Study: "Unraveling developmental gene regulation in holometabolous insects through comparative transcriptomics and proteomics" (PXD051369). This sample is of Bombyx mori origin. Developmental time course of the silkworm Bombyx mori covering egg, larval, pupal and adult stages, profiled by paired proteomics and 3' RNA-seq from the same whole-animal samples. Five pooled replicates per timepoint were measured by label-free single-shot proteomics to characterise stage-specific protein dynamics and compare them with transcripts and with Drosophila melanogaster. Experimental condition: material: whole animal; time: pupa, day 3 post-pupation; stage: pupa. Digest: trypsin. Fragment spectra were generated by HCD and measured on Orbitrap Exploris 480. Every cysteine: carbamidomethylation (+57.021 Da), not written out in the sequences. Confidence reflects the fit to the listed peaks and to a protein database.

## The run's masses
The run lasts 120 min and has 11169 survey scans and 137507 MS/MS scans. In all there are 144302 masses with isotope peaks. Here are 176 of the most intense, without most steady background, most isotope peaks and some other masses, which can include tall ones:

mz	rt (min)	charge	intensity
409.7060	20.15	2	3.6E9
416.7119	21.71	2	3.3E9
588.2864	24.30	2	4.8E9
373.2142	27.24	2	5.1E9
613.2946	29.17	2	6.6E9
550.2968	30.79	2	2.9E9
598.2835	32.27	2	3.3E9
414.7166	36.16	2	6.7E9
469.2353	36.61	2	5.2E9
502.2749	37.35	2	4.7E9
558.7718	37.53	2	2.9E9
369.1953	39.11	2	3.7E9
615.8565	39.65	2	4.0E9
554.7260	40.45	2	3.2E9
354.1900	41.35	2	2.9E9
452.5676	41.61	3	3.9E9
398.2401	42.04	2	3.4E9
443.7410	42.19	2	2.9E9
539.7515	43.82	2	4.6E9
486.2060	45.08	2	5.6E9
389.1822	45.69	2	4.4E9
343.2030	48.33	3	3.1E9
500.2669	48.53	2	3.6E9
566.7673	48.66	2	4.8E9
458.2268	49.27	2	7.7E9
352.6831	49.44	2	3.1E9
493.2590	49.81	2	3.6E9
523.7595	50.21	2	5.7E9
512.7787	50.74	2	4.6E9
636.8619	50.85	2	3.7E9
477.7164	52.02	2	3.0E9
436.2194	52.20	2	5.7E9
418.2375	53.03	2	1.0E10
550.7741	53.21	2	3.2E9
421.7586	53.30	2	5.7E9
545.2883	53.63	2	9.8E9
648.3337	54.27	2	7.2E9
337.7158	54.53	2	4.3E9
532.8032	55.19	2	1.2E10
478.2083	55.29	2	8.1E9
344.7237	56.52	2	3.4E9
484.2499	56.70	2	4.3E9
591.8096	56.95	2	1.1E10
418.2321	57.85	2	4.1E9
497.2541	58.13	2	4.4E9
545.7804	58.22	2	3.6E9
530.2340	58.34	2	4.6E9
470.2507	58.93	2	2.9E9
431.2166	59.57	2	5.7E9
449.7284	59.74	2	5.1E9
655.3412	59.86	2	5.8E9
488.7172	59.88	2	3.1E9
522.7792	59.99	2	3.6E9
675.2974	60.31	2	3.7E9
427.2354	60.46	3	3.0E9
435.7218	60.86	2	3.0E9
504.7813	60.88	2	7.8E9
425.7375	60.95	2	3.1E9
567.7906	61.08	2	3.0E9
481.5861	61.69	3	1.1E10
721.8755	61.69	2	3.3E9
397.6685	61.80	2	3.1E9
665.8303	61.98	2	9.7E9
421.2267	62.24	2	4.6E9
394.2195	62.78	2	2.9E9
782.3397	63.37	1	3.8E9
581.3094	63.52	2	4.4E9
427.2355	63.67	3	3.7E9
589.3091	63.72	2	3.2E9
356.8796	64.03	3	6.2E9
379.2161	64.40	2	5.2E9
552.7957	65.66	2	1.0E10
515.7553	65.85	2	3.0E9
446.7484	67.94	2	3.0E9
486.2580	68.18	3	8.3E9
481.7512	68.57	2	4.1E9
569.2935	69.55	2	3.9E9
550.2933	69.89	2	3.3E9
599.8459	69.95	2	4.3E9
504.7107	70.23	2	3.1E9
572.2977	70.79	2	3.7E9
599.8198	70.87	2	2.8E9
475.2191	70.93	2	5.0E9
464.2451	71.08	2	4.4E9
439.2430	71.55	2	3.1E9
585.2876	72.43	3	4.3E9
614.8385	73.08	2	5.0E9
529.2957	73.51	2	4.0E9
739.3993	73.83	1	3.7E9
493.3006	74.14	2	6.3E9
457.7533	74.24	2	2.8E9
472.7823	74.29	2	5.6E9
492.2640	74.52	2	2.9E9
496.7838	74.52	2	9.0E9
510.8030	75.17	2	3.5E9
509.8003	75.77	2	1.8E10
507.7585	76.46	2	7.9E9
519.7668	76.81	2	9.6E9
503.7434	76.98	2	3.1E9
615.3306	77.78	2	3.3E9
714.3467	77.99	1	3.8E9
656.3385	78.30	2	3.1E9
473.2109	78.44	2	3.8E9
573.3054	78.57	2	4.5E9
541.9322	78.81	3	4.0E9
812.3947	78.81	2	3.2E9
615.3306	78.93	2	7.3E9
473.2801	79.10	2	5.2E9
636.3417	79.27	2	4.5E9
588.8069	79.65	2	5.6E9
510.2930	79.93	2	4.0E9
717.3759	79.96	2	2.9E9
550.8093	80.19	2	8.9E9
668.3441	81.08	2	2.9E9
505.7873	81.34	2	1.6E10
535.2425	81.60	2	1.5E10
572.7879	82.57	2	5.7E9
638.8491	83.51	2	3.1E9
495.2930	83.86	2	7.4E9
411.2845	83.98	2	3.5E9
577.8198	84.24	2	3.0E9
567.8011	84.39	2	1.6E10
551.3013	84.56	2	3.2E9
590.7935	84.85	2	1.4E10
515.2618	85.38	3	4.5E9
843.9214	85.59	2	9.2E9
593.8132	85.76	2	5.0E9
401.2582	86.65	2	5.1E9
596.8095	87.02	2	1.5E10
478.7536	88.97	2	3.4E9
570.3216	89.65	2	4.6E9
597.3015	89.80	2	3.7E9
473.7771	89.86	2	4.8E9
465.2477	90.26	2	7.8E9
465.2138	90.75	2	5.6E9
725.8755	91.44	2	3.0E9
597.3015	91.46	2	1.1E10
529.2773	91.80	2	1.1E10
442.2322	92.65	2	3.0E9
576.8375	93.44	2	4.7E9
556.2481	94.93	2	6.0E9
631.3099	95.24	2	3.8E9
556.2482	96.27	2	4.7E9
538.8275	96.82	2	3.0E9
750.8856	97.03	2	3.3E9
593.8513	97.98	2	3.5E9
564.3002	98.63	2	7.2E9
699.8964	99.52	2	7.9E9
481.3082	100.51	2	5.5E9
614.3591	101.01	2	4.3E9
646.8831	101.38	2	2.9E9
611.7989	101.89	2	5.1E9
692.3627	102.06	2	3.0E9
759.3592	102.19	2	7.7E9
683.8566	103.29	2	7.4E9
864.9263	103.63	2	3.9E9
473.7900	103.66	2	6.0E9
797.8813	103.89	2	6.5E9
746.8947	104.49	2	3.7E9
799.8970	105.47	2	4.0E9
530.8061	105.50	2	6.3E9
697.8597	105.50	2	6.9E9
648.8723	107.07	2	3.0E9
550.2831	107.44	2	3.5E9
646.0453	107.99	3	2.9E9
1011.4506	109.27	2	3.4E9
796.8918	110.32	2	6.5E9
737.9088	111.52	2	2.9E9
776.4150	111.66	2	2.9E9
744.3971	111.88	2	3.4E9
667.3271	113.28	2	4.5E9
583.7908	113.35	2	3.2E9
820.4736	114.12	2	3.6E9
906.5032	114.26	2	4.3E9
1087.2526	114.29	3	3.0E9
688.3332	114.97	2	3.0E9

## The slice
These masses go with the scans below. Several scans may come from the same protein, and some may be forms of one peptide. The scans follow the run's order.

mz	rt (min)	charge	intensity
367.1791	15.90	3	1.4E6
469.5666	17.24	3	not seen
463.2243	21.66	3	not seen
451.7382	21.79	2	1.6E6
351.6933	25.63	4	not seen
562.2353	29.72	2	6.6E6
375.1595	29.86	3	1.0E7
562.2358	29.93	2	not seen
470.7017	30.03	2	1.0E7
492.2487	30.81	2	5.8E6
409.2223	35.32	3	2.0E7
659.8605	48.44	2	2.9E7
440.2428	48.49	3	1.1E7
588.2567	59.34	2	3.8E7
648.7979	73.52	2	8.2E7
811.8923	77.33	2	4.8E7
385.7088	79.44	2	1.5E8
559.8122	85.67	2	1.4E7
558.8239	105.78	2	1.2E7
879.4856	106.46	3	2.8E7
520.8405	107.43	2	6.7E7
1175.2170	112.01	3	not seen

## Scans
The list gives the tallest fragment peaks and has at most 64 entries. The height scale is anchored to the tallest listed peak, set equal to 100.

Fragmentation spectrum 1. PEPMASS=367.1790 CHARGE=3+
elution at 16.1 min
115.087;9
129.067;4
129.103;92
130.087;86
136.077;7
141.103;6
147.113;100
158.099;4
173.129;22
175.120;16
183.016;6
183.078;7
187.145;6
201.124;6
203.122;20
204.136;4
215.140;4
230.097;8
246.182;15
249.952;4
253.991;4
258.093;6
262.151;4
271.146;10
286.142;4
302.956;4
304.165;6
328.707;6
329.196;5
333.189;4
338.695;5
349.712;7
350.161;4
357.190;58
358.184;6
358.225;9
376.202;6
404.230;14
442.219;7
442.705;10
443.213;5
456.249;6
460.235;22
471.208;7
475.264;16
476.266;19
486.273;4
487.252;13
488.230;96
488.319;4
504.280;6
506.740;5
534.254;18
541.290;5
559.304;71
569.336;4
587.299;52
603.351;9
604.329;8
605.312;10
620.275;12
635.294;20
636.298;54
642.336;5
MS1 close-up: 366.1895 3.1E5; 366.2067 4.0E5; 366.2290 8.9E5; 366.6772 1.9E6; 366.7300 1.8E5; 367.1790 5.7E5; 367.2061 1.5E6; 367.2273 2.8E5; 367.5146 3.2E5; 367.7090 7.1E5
What each peak is: -
Proposed sequence: no reliable match

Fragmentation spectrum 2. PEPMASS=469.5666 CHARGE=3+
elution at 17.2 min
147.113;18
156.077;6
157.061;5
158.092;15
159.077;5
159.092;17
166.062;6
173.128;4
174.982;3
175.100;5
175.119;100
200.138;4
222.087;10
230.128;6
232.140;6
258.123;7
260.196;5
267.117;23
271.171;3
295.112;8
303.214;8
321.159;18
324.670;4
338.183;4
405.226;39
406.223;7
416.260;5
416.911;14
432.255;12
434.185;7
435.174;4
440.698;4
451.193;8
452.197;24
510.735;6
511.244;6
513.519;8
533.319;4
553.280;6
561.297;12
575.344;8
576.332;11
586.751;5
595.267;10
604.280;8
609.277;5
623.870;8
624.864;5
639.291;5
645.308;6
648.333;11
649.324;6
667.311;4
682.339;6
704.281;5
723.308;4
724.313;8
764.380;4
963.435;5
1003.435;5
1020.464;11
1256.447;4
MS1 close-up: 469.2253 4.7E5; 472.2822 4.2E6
What each peak is: 158.092 [y1-NH3+]; 159.092 [imm W]; 175.119 [y1+]; 200.138 [b2+]; 303.214 [y2+]; 324.670 [y5++]; 432.255 [y3+]; 510.735 [y9++]; 561.297 [y4+]; 595.267 [y10-NH3++]; 639.291 [y11++]; 648.333 [y5+]; 963.435 [y8+]; 1003.435 [y9-NH3+]; 1020.464 [y9+]
Proposed sequence: KAWGSNNSEEKR with an M+1 precursor
Chance of being right: 99%
Source protein: Uncharacterized protein (101746622, A0A8R2AKZ3)

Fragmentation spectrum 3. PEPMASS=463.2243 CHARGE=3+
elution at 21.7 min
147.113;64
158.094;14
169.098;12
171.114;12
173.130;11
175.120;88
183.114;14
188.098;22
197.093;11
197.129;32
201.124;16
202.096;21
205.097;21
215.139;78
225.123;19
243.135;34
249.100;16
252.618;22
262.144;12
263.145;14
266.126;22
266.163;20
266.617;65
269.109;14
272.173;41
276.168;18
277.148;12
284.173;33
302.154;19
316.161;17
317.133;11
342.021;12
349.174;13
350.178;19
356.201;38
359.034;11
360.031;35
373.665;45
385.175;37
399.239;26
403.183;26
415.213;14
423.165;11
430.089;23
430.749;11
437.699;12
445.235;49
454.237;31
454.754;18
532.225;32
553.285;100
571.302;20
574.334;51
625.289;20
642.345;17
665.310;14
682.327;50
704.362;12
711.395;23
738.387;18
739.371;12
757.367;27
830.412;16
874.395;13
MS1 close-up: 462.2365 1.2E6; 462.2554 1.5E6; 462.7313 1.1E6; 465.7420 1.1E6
What each peak is: 147.113 [y1+]; 202.096 [b3++]; 249.100 [b2-NH3+]; 266.126 [b2+]; 266.163 [y2-H2O+]; 266.617 [b4++]; 284.173 [y2+]; 373.665 [b6++]; 385.175 [b3-H2O+]; 403.183 [b3+]; 415.213 [y3+]; 437.699 [b8++]; 532.225 [b4+]; 571.302 [y5+]; 642.345 [y6+]; 757.367 [y7+]; 874.395 [b8+]
Proposed sequence: HQHEVDAGVMHK
Chance of being right: 99%
Source protein: Shootin-1 (A0A8R2AUZ3)

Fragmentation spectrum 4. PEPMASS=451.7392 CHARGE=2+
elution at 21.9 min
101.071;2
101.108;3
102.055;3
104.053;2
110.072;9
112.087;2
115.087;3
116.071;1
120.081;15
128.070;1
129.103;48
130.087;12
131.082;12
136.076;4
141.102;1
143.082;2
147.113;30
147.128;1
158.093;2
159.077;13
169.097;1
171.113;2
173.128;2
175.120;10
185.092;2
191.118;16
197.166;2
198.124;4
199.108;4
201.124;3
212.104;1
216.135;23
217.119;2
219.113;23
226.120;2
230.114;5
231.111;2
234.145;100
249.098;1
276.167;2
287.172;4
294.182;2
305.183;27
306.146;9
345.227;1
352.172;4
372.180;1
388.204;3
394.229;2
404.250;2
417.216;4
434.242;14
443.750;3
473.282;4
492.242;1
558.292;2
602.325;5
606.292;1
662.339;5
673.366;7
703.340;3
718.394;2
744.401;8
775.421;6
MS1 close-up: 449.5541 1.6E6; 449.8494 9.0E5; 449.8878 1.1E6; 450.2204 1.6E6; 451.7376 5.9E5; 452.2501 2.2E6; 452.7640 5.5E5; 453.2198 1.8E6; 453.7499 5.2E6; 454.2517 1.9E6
What each peak is: 101.071 [imm Q]; 102.055 [imm E]; 112.087 [imm R-NH3]; 131.082 [a2+]; 158.093 [y1-NH3+]; 159.077 [b2+]; 175.120 [y1+]; 212.104 [b3-H2O+]; 230.114 [b3+]; 345.227 [y3+]; 473.282 [y4+]; 602.325 [y5+]; 673.366 [y6+]; 744.401 [y7+]
Proposed sequence: SAAAEQAVR
Chance of being right: 90%
Source protein: DRBM domain-containing protein (101741377, A0A8R2CA53)
Apparently also in the isolation window: KLEEVASK (2+), giving 147.113 [y1+]; 234.145 [y2+]; 305.183 [y3+]; 404.250 [y4+]; 662.339 [y6+]; 775.421 [y7+]

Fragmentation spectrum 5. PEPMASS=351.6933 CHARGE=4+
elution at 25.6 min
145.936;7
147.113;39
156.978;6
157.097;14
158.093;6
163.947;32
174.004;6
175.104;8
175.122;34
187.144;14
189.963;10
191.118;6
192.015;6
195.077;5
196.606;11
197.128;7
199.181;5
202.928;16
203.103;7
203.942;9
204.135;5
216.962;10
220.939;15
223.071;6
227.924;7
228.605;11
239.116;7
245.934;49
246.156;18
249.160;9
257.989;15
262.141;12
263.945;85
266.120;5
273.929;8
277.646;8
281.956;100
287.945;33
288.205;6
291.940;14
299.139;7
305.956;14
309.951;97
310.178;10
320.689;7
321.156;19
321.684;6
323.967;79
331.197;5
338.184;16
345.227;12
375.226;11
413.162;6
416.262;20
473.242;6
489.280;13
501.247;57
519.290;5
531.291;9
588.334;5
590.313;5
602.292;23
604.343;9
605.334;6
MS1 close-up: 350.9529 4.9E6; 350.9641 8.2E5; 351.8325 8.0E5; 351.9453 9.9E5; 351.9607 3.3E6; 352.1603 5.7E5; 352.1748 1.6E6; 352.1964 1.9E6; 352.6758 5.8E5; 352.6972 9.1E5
What each peak is: -
Proposed sequence: no confident match

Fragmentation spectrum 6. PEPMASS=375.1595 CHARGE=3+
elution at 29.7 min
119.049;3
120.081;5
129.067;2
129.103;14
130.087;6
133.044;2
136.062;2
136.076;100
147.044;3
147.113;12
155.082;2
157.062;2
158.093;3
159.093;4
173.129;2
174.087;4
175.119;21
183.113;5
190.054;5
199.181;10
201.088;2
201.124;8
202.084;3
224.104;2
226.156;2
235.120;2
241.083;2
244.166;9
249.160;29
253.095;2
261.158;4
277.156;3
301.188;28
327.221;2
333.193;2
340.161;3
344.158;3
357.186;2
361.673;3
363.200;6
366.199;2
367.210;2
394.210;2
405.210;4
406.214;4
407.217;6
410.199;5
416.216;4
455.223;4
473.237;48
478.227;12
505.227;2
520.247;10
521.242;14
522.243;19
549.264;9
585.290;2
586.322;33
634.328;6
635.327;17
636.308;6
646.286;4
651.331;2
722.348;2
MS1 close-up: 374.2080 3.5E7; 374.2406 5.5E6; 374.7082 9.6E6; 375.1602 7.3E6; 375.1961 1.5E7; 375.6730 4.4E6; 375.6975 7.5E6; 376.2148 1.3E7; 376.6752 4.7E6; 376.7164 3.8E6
What each peak is: 129.103 [y1-H2O+]; 130.087 [y1-NH3+]; 147.113 [y1+]; 159.093 [imm W]; 190.054 [b1+]; 241.083 [b2-CH4SO+]; 333.193 [y2+]; 361.673 [y5++]; 410.199 [y6++]
Proposed sequence: [+42.0106]-M[+15.9949]DPHDHWK
Chance of being right: 90%
Source protein: Uncharacterized protein (101746622, A0A8R2AKZ3)

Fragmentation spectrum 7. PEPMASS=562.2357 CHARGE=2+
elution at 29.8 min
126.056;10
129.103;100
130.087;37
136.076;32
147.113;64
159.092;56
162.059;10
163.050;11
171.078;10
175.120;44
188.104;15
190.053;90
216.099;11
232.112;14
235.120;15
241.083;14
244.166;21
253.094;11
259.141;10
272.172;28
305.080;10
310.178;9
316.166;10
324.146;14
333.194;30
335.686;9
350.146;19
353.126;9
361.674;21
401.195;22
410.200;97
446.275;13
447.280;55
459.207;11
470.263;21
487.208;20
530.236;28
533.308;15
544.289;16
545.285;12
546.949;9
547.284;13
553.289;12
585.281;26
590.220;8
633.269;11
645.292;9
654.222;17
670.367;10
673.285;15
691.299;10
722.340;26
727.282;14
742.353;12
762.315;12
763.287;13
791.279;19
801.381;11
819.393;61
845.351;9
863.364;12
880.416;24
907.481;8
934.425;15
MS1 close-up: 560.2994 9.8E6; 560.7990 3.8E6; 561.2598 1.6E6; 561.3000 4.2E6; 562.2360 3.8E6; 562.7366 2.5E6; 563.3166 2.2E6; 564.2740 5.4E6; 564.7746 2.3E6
The same neutral mass as scan 6, in a different charge state and at about the same time. Recurring here: that scan's b1+, y1+, y2+, y5++ and y6++.
What each peak is: 129.103 [y1-H2O+]; 130.087 [y1-NH3+]; 147.113 [y1+]; 159.092 [imm W]; 162.059 [a1+]; 190.053 [b1+]; 235.120 [int(PH)]; 241.083 [b2-CH4SO+]; 253.094 [int(HD)]; 305.080 [b2+]; 316.166 [y2-NH3+]; 324.146 [int(HW)]; 333.194 [y2+]; 350.146 [int(DPH)]; 361.674 [y5++]; 401.195 [y6-H2O++]; 410.200 [y6++]; 487.208 [int(PHDH)]; 530.236 [precursor-CH4SO++]; 585.281 [y4+]; 590.220 [b5-CH4SO+]; 654.222 [b5+]; 673.285 [int(PHDHW)]; 722.340 [y5+]; 727.282 [b6-CH4SO+]; 763.287 [a6+]; 791.279 [b6+]; 801.381 [y6-H2O+]; 819.393 [y6+]; 934.425 [y7+]
Proposed sequence: [+42.0106]-M[+15.9949]DPHDHWK
Chance of being right: 99%
Source protein: Uncharacterized protein (101746622, A0A8R2AKZ3)

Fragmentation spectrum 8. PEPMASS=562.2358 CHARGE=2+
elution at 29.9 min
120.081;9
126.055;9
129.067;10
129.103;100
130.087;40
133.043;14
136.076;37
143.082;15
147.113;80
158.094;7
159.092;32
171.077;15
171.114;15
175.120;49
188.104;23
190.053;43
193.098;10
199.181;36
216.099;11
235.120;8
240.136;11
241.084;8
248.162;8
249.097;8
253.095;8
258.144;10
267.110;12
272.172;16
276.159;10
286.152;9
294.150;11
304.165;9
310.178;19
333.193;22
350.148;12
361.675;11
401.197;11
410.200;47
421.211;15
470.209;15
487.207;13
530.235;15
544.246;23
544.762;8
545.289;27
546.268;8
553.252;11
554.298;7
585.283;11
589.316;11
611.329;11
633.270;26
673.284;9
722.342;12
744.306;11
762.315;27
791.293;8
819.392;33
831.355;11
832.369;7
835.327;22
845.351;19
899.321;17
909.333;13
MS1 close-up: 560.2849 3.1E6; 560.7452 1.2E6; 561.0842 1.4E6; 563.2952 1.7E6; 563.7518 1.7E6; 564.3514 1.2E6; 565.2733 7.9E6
Same precursor as scan 7 and at about the same time. Shared peaks include scan 7's b1+, y1+, y2+, y4+, y5+, y5++, y6+ and y6++.
What each peak is: 129.103 [y1-H2O+]; 130.087 [y1-NH3+]; 147.113 [y1+]; 159.092 [imm W]; 190.053 [b1+]; 241.084 [b2-CH4SO+]; 333.193 [y2+]; 350.148 [int(DPH)]; 361.675 [y5++]; 401.197 [y6-H2O++]; 410.200 [y6++]; 487.207 [int(PHDH)]; 530.235 [precursor-CH4SO++]; 585.283 [y4+]; 673.284 [int(PHDHW)]; 722.342 [y5+]; 819.392 [y6+]
Proposed sequence: [+42.0106]-M[+15.9949]DPHDHWK
Chance of being right: 99%
Source protein: Uncharacterized protein (101746622, A0A8R2AKZ3)

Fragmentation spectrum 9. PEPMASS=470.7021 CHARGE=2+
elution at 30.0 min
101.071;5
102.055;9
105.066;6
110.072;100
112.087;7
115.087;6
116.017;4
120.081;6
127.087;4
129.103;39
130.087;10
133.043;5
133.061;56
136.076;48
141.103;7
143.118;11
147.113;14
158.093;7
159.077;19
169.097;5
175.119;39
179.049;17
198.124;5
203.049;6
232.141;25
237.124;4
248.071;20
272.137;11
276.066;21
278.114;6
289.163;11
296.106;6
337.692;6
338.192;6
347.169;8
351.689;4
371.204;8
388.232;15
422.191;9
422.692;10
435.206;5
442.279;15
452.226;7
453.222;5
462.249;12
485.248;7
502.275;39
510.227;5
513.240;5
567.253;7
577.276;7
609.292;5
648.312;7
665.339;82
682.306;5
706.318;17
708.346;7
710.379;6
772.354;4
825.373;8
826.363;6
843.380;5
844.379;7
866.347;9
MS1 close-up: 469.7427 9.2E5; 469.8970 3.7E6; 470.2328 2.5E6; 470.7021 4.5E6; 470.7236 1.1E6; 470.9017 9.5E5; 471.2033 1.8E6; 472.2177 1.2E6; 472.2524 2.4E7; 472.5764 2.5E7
What each peak is: 112.087 [imm R-NH3]; 133.043 [imm C(cam)]; 136.076 [imm Y]; 158.093 [y1-NH3+]; 175.119 [y1+]; 248.071 [a2+]; 272.137 [y2-NH3+]; 276.066 [b2+]; 289.163 [y2+]; 371.204 [y3-NH3+]; 388.232 [y3+]; 485.248 [y4-NH3+]; 502.275 [y4+]; 648.312 [y5-NH3+]; 665.339 [y5+]; 825.373 [y6+]
Proposed sequence: DCYNVNR
Chance of being right: 99%
Source protein: Uncharacterized protein (101746622, A0A8R2AKZ3)
Apparently also in the isolation window: HKADIHEDWTR (3+), giving 452.226 [b4+]; 462.249 [y3+]; 577.276 [y4+]; 706.318 [y5+]; 843.380 [y6+]

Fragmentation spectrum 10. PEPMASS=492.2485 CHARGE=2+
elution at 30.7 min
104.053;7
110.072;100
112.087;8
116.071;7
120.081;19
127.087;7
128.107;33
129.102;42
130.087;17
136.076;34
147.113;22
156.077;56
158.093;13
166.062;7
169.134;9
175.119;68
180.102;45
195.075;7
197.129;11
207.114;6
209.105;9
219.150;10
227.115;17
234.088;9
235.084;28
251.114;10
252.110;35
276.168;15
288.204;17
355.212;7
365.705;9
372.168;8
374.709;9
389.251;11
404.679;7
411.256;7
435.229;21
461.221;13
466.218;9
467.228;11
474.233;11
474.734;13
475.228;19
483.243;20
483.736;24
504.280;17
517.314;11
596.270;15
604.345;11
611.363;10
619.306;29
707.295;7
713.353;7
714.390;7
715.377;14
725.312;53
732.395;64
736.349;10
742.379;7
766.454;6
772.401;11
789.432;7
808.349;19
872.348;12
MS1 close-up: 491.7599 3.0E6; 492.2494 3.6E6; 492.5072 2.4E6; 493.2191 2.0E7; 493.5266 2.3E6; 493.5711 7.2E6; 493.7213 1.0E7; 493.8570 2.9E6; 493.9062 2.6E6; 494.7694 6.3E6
What each peak is: 110.072 [imm H]; 112.087 [imm R-NH3]; 158.093 [y1-NH3+]; 175.119 [y1+]; 235.084 [b2-NH3+]; 252.110 [b2+]; 288.204 [y2+]; 435.229 [y7++]; 483.243 [precursor-H2O++]; 483.736 [precursor-NH3++]; 504.280 [y4+]; 619.306 [y5+]; 732.395 [y6+]
Proposed sequence: NHLDSELR
Chance of being right: 99%
Source protein: Shootin-1 (A0A8R2AUZ3)
Apparently also in the isolation window: LM[+15.9949]EEYER (2+), giving 467.228 [y3+]; 596.270 [y4+]; 725.312 [y5+]; 872.348 [y6+]

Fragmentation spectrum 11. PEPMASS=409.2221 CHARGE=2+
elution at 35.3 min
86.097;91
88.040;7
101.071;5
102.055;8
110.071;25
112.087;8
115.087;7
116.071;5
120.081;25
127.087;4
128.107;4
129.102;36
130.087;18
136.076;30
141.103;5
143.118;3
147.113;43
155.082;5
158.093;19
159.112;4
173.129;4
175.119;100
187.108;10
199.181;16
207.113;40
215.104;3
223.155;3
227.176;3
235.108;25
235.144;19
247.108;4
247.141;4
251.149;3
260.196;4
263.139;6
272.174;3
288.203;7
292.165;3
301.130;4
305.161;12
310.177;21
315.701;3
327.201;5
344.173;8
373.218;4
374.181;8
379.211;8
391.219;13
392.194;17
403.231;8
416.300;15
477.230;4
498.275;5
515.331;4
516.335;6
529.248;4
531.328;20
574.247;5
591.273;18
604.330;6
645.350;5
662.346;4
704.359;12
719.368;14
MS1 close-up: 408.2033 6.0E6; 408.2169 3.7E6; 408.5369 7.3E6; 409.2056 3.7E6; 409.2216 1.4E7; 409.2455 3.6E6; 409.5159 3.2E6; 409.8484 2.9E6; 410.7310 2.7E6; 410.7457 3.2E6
What each peak is: -
Proposed sequence: no peptide assigned

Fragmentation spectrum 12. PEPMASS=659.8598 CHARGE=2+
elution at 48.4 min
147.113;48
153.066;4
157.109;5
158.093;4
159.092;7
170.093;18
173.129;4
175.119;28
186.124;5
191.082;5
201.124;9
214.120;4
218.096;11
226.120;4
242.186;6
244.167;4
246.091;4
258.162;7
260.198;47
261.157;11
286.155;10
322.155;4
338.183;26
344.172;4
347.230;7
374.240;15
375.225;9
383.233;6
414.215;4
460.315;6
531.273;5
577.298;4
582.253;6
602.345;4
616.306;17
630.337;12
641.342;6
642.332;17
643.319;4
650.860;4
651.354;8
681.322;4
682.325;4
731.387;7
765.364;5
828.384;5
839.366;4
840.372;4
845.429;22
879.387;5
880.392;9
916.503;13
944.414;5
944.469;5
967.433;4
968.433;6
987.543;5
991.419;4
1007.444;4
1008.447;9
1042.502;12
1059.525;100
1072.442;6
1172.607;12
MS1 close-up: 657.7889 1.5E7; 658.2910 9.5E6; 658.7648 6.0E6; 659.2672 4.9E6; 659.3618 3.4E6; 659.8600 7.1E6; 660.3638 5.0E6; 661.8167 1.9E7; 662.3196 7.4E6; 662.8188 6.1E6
What each peak is: 147.113 [y1+]; 173.129 [int(VT-CO)]; 186.124 [int(NV-CO)]; 201.124 [int(VT)]; 214.120 [int(NV)]; 242.186 [y2-H2O+]; 260.198 [y2+]; 286.155 [y5-NH3++]; 375.225 [y3+]; 414.215 [b7-H2O++]; 531.273 [b4+]; 602.345 [a5+]; 630.337 [b5+]; 650.860 [precursor-H2O++]; 651.354 [precursor-NH3++]; 731.387 [b6+]; 845.429 [b7+]; 1042.502 [b9-NH3+]; 1059.525 [b9+]; 1172.607 [b10+]
Proposed sequence: RPNYVTNVDLK
Chance of being right: 99%
Source protein: Uncharacterized protein (101746622, A0A8R2AKZ3)

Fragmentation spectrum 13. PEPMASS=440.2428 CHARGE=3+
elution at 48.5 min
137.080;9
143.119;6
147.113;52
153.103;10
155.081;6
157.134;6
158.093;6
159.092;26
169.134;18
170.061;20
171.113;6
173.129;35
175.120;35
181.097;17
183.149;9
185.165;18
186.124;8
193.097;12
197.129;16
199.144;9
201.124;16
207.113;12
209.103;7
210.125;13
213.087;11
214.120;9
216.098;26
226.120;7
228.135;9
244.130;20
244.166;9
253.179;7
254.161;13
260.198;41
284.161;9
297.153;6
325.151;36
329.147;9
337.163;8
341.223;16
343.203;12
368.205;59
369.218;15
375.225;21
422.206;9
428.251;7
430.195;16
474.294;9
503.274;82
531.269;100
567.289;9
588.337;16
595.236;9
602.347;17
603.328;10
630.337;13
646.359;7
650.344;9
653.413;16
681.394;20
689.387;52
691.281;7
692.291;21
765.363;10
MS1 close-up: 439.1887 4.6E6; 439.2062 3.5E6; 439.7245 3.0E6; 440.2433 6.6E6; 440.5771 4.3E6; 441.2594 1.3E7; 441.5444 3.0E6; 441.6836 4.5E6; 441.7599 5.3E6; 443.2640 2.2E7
The same neutral mass as scan 12, in a different charge state and at about the same time. The peaks in common include scan 12's b4+, b5+, y1+, y2+ and y3+.
What each peak is: 147.113 [y1+]; 254.161 [b2+]; 260.198 [y2+]; 329.147 [int(NVD)]; 368.205 [b3+]; 375.225 [y3+]; 430.195 [int(TNVD)]; 474.294 [y4+]; 503.274 [a4+]; 531.269 [b4+]; 588.337 [y5+]; 602.347 [a5+]; 630.337 [b5+]; 689.387 [y6+]
Proposed sequence: RPNYVTNVDLK
Chance of being right: 99%
Source protein: Uncharacterized protein (101746622, A0A8R2AKZ3)

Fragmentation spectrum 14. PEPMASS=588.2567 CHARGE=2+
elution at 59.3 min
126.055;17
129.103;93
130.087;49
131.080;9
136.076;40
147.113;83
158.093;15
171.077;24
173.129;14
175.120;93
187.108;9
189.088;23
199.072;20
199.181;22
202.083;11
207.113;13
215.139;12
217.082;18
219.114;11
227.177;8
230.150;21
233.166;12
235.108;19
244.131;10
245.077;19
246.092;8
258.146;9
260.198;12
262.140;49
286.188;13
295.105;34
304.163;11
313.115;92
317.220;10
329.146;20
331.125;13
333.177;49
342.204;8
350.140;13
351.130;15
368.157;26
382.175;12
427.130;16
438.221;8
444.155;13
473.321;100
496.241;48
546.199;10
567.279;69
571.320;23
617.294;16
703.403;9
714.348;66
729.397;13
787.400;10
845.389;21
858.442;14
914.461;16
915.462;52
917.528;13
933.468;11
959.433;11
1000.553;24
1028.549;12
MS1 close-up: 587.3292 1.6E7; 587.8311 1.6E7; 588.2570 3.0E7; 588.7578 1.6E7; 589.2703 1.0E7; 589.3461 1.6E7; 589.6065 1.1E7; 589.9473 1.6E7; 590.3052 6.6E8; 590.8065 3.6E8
What each peak is: 129.103 [y1-H2O+]; 130.087 [y1-NH3+]; 136.076 [imm Y]; 147.113 [y1+]; 189.088 [a2+]; 199.072 [b2-H2O+]; 202.083 [int(SN)]; 207.113 [int(AY-CO)]; 217.082 [b2+]; 219.114 [int(FA)]; 235.108 [int(AY)]; 244.131 [y2-H2O+]; 246.092 [int(NM)]; 262.140 [y2+]; 313.115 [b3-H2O+]; 331.125 [b3+]; 333.177 [y3+]; 382.175 [int(FAY)]; 444.155 [b4-H2O+]; 496.241 [y4+]; 567.279 [y5+]; 714.348 [y6+]; 845.389 [y7+]; 959.433 [y8+]
Proposed sequence: ESNMFAYADK
Chance of being right: 99%
Source protein: Uncharacterized protein (101746622, A0A8R2AKZ3)

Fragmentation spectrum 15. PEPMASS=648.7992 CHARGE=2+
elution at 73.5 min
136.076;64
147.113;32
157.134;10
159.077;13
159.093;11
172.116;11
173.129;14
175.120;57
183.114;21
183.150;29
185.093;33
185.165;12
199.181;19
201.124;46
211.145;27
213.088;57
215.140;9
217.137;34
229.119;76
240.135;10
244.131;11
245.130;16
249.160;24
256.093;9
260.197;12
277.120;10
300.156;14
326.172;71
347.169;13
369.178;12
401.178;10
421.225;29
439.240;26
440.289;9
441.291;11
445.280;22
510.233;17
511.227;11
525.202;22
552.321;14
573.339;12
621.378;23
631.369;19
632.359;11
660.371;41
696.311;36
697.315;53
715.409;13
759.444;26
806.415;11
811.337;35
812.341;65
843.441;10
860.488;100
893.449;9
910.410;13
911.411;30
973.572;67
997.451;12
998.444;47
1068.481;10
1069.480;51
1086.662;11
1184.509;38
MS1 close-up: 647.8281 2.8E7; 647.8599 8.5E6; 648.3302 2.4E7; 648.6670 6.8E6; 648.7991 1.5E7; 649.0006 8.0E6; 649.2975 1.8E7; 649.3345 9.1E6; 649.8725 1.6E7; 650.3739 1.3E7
What each peak is: 136.076 [imm Y]; 159.093 [imm W]; 175.120 [y1+]; 201.124 [a2+]; 229.119 [b2+]; 300.156 [b3+]; 347.169 [y3+]; 369.178 [b4-H2O+]; 510.233 [y4+]; 696.311 [y5+]; 811.337 [y6+]; 910.410 [y7+]; 997.451 [y8+]; 1068.481 [y9+]
Proposed sequence: LDASVDWYGDR
Chance of being right: 99%
Source protein: Uncharacterized protein (101746622, A0A8R2AKZ3)

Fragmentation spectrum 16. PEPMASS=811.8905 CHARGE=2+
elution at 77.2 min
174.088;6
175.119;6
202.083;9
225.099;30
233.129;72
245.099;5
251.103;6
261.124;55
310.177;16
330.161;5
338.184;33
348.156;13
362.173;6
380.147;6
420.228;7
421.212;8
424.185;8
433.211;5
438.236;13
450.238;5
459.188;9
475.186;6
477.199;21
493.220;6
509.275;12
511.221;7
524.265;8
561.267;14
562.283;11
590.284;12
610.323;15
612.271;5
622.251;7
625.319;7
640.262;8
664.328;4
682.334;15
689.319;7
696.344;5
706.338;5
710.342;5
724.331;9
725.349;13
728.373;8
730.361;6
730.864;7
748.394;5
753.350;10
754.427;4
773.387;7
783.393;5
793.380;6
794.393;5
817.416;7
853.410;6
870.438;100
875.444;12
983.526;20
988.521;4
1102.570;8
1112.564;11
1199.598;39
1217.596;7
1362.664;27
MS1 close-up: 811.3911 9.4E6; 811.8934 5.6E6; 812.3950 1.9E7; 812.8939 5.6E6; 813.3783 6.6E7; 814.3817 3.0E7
What each peak is: 233.129 [a2+]; 251.103 [int(YS)]; 261.124 [b2+]; 310.177 [y2+]; 348.156 [int(PYS)]; 362.173 [int(PYT)]; 380.147 [int(YSE)]; 420.228 [y3-H2O+]; 421.212 [y3-NH3+]; 424.185 [b3+]; 433.211 [int(PYTA)]; 438.236 [y3+]; 477.199 [int(PYSE)]; 509.275 [y4+]; 511.221 [b4+]; 561.267 [int(PYTAQ)]; 590.284 [int(PYSEL)]; 610.323 [y5+]; 612.271 [a5+]; 622.251 [b5-H2O+]; 640.262 [b5+]; 724.331 [int(PYTAQY)]; 725.349 [a6+]; 730.361 [y12++]; 730.864 [y12++ 13C]; 753.350 [b6+]; 773.387 [y6+]; 853.410 [y7-NH3+]; 870.438 [y7+]; 983.526 [y8+]; 1112.564 [y9+]; 1199.598 [y10+]; 1362.664 [y11+]
Proposed sequence: YPYSELPYTAQYK
Chance of being right: 99%
Source protein: Uncharacterized protein (101746622, A0A8R2AKZ3)

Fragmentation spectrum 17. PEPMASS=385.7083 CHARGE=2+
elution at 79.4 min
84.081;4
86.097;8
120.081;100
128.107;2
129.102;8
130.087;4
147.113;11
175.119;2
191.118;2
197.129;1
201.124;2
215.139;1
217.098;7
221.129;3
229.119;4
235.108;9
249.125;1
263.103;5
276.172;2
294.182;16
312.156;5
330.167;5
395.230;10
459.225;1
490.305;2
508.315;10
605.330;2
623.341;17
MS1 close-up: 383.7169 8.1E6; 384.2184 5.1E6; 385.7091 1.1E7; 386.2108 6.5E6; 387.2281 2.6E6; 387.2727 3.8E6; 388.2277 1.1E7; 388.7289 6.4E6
What each peak is: -
Proposed sequence: unidentified

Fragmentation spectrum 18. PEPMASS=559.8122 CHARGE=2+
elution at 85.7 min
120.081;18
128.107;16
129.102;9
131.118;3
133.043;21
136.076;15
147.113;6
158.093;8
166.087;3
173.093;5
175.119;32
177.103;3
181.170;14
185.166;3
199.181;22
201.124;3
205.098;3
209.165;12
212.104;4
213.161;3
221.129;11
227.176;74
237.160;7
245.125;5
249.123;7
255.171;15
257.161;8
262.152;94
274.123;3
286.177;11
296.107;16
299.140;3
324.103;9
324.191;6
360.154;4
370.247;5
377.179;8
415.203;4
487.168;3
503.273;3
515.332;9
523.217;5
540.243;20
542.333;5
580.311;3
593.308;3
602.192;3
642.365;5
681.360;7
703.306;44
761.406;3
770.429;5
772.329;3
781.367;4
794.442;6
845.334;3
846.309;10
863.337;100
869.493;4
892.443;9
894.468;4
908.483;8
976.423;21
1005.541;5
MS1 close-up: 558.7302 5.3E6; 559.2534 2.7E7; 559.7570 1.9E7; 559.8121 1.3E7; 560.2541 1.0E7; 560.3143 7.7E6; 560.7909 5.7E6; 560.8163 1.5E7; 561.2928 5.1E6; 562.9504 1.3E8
What each peak is: 129.102 [y1-H2O+]; 147.113 [y1+]; 199.181 [a2+]; 209.165 [b2-H2O+]; 227.176 [b2+]; 503.273 [y9++]; 761.406 [y7+]; 892.443 [y8+]; 1005.541 [y9+]
Proposed sequence: LLMDEVSALK
Chance of being right: 45%
Close rivals: LPNITEIYR [10%]; anything else [45%]
More than one sequence is compatible with the scan.
Source protein: Shootin-1 (A0A8R2AUZ3), if the peptide is right

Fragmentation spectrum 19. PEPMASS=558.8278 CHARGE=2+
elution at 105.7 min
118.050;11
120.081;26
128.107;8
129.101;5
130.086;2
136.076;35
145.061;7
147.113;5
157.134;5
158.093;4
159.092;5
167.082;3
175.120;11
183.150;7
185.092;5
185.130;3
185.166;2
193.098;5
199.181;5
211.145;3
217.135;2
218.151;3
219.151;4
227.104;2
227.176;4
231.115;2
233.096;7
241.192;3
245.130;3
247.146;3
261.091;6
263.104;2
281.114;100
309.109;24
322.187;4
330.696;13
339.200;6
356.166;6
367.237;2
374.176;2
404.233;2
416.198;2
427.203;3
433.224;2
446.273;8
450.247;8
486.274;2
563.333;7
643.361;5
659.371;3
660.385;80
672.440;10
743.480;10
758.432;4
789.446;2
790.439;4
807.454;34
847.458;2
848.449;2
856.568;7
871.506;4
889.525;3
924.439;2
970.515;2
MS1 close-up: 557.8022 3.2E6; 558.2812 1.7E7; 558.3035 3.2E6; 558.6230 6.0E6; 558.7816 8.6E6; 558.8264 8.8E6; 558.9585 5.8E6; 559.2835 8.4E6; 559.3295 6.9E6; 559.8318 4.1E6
What each peak is: 158.093 [y1-NH3+]; 175.120 [y1+]; 233.096 [a2+]; 261.091 [b2+]; 356.166 [b3-H2O+]; 374.176 [b3+]; 427.203 [b4-H2O+]; 446.273 [y4+]; 672.440 [y6+]; 743.480 [y7+]; 856.568 [y8+]
Proposed sequence: EMLAILGTLR
Chance of being right: 90%
Source protein: Shootin-1 (A0A8R2AUZ3)

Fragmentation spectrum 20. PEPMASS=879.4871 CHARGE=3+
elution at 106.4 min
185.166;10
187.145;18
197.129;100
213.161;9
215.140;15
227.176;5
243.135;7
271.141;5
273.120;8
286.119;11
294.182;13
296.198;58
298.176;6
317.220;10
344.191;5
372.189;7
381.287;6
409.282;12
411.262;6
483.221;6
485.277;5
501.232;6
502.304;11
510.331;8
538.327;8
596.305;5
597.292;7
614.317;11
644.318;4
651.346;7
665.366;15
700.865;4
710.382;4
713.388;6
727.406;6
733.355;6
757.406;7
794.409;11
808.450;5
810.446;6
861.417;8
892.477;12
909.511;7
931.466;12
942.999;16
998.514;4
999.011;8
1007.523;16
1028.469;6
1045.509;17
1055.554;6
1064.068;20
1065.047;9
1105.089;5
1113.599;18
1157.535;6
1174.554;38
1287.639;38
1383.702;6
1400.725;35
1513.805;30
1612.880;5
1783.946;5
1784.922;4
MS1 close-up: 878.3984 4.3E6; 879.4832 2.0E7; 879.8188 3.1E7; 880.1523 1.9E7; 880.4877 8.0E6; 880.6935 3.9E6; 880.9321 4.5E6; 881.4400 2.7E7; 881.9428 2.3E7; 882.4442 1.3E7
What each peak is: 185.166 [int(VL-CO)]; 187.145 [a2+]; 197.129 [b2-H2O+]; 213.161 [int(VL)]; 215.140 [b2+]; 227.176 [int(LL)]; 243.135 [int(LE)]; 271.141 [int(GNV)]; 273.120 [int(TGN)]; 294.182 [b3-H2O+]; 296.198 [int(PVV)]; 298.176 [int(TPV)]; 317.220 [y3+]; 372.189 [int(TGNV)]; 409.282 [int(PVVL)]; 411.262 [b4+]; 485.277 [y5-NH3+]; 502.304 [y5+]; 510.331 [b5+]; 538.327 [int(PVVLE)]; 644.318 [y11++]; 665.366 [y6+]; 700.865 [y12++]; 757.406 [y13++]; 794.409 [y7+]; 892.477 [y16++]; 931.466 [y8+]; 942.999 [y17++]; 998.514 [y18-H2O++]; 999.011 [y18-NH3++]; 1007.523 [y18++]; 1045.509 [y9+]; 1055.554 [y19-NH3++]; 1064.068 [y19++]; 1105.089 [y20-NH3++]; 1113.599 [y20++]; 1157.535 [y10-NH3+]; 1174.554 [y10+]; 1287.639 [y11+]; 1383.702 [y12-NH3+]; 1400.725 [y12+]; 1513.805 [y13+]; 1612.880 [y14+]; 1783.946 [y16+]
Proposed sequence: LTPVVLETGNVLLIENHEYGQGLK
Chance of being right: 99%
Source protein: Uncharacterized protein (101746622, A0A8R2AKZ3)

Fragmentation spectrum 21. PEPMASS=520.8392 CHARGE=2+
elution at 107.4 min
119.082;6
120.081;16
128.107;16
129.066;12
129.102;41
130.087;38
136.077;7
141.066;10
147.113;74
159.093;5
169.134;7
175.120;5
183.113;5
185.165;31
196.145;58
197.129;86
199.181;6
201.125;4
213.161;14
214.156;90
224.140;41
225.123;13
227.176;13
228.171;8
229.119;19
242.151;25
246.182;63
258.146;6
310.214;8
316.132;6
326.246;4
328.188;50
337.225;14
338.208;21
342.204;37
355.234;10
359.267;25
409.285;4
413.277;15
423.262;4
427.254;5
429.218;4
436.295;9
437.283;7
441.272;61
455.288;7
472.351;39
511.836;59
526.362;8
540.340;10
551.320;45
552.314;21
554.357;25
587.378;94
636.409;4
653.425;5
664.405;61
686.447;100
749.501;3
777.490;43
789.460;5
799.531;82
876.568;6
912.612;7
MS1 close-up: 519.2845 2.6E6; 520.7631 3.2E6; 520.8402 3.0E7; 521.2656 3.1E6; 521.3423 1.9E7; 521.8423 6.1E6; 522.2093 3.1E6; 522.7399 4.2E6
What each peak is: 129.102 [y1-H2O+]; 130.087 [y1-NH3+]; 147.113 [y1+]; 185.165 [int(LV-CO)]; 199.181 [int(LL-CO)]; 201.125 [int(DL-CO)]; 213.161 [int(LV)]; 214.156 [a2+]; 224.140 [b2-H2O+]; 225.123 [b2-NH3+]; 227.176 [int(LL)]; 228.171 [y2-H2O+]; 229.119 [int(DL)]; 242.151 [b2+]; 246.182 [y2+]; 326.246 [int(LLV)]; 328.188 [int(LVD)]; 337.225 [b3-H2O+]; 338.208 [b3-NH3+]; 342.204 [int(DLL)]; 355.234 [b3+]; 359.267 [y3+]; 436.295 [b4-H2O+]; 441.272 [int(LLVD)]; 472.351 [y4+]; 511.836 [precursor-H2O++]; 551.320 [b5-H2O+]; 587.378 [y5+]; 664.405 [b6-H2O+]; 686.447 [y6+]; 777.490 [b7-H2O+]; 799.531 [y7+]; 912.612 [y8+]
Proposed sequence: QLLVDLLVK
Chance of being right: 99%
Source protein: Uncharacterized protein (101746622, A0A8R2AKZ3)

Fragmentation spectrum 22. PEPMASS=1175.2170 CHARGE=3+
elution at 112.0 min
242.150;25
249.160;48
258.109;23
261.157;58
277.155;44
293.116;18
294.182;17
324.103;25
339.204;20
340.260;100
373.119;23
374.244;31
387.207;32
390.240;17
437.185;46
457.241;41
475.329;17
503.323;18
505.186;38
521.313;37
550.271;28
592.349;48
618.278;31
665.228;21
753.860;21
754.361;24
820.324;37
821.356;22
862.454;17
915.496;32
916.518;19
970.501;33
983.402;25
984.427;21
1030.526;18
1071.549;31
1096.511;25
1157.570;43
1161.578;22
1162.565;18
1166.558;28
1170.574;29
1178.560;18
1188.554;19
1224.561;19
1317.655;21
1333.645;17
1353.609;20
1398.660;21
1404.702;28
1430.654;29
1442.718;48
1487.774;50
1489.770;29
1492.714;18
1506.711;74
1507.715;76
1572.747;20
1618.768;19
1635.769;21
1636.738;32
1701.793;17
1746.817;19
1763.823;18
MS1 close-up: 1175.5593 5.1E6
What each peak is: 261.157 [y2+]; 340.260 [b3+]; 373.119 [int(CPD)]; 374.244 [y3+]; 390.240 [int(LLY)]; 437.185 [int(LYC)]; 475.329 [a4+]; 503.323 [b4+]; 521.313 [y4+]; 550.271 [int(LLYC)]; 592.349 [y5+]; 618.278 [int(PDYEL)]; 753.860 [y13++]; 754.361 [y13++ 13C]; 915.496 [y8+]; 1030.526 [y9+]; 1161.578 [y10+]; 1442.718 [y13-CH4SO+]; 1506.711 [y13+]; 1507.715 [y13+ 13C]; 1635.769 [y14+]; 1746.817 [y15-NH3+]; 1763.823 [y15+]
Proposed sequence: LLLYCPDYELSDYLQEPTM[+15.9949]MDSHVAFLNK with an M+2 precursor
Chance of being right: 75%
Close rivals: LLLYCPDYELSDYLQ[+0.9840]EPTM[+15.9949]MDSHVAFLNK with an M+1 precursor [5%]; LLLYCPDYELSDYLQEPTMM[+15.9949]DSHVAFLNK with an M+2 precursor [5%]; anything else [15%]
Source protein: Uncharacterized protein (101746622, A0A8R2AKZ3)

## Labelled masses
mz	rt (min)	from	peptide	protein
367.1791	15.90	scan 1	unassigned	-
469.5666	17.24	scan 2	KAWGSNNSEEKR with an M+1 precursor	Uncharacterized protein (A0A8R2AKZ3)
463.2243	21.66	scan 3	HQHEVDAGVMHK	Shootin-1 (A0A8R2AUZ3)
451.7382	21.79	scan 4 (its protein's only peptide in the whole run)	SAAAEQAVR	DRBM domain-containing protein (A0A8R2CA53) (rests on one peptide)
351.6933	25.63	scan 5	unassigned	-
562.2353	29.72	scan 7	[+42.0106]-M[+15.9949]DPHDHWK	Uncharacterized protein (A0A8R2AKZ3)
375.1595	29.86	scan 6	[+42.0106]-M[+15.9949]DPHDHWK	Uncharacterized protein (A0A8R2AKZ3)
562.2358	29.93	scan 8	[+42.0106]-M[+15.9949]DPHDHWK	Uncharacterized protein (A0A8R2AKZ3)
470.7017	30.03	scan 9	DCYNVNR	Uncharacterized protein (A0A8R2AKZ3)
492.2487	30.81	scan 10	NHLDSELR	Shootin-1 (A0A8R2AUZ3)
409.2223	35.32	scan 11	unassigned	-
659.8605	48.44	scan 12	RPNYVTNVDLK	Uncharacterized protein (A0A8R2AKZ3)
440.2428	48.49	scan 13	RPNYVTNVDLK	Uncharacterized protein (A0A8R2AKZ3)
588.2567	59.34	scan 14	ESNMFAYADK	Uncharacterized protein (A0A8R2AKZ3)
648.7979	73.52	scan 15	LDASVDWYGDR	Uncharacterized protein (A0A8R2AKZ3)
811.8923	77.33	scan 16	YPYSELPYTAQYK	Uncharacterized protein (A0A8R2AKZ3)
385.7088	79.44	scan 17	unassigned	-
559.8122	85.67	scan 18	LLMDEVSALK (only a guess)	Shootin-1 (A0A8R2AUZ3), if the peptide is right
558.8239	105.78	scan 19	EMLAILGTLR	Shootin-1 (A0A8R2AUZ3)
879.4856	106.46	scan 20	LTPVVLETGNVLLIENHEYGQGLK	Uncharacterized protein (A0A8R2AKZ3)
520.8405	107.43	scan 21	QLLVDLLVK	Uncharacterized protein (A0A8R2AKZ3)
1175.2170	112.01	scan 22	LLLYCPDYELSDYLQEPTM[+15.9949]MDSHVAFLNK with an M+2 precursor (modification uncertain)	Uncharacterized protein (A0A8R2AKZ3)

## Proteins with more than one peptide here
- Scans 2, 6, 7, 8, 9, 12, 13, 14, 15, 16, 20, 21 and 22: 10 peptides of Uncharacterized protein (101746622, A0A8R2AKZ3). These scans cover residues 1-8, 12-35, 68-74, 164-201, 239-248, 351-362 and 367-401 of its 425 residues.
- Scans 3, 10 and 19: 3 peptides of Shootin-1 (A0A8R2AUZ3). These scans cover residues 109-116, 141-152 and 605-614 of its 637 residues. Scan 18 may belong here too.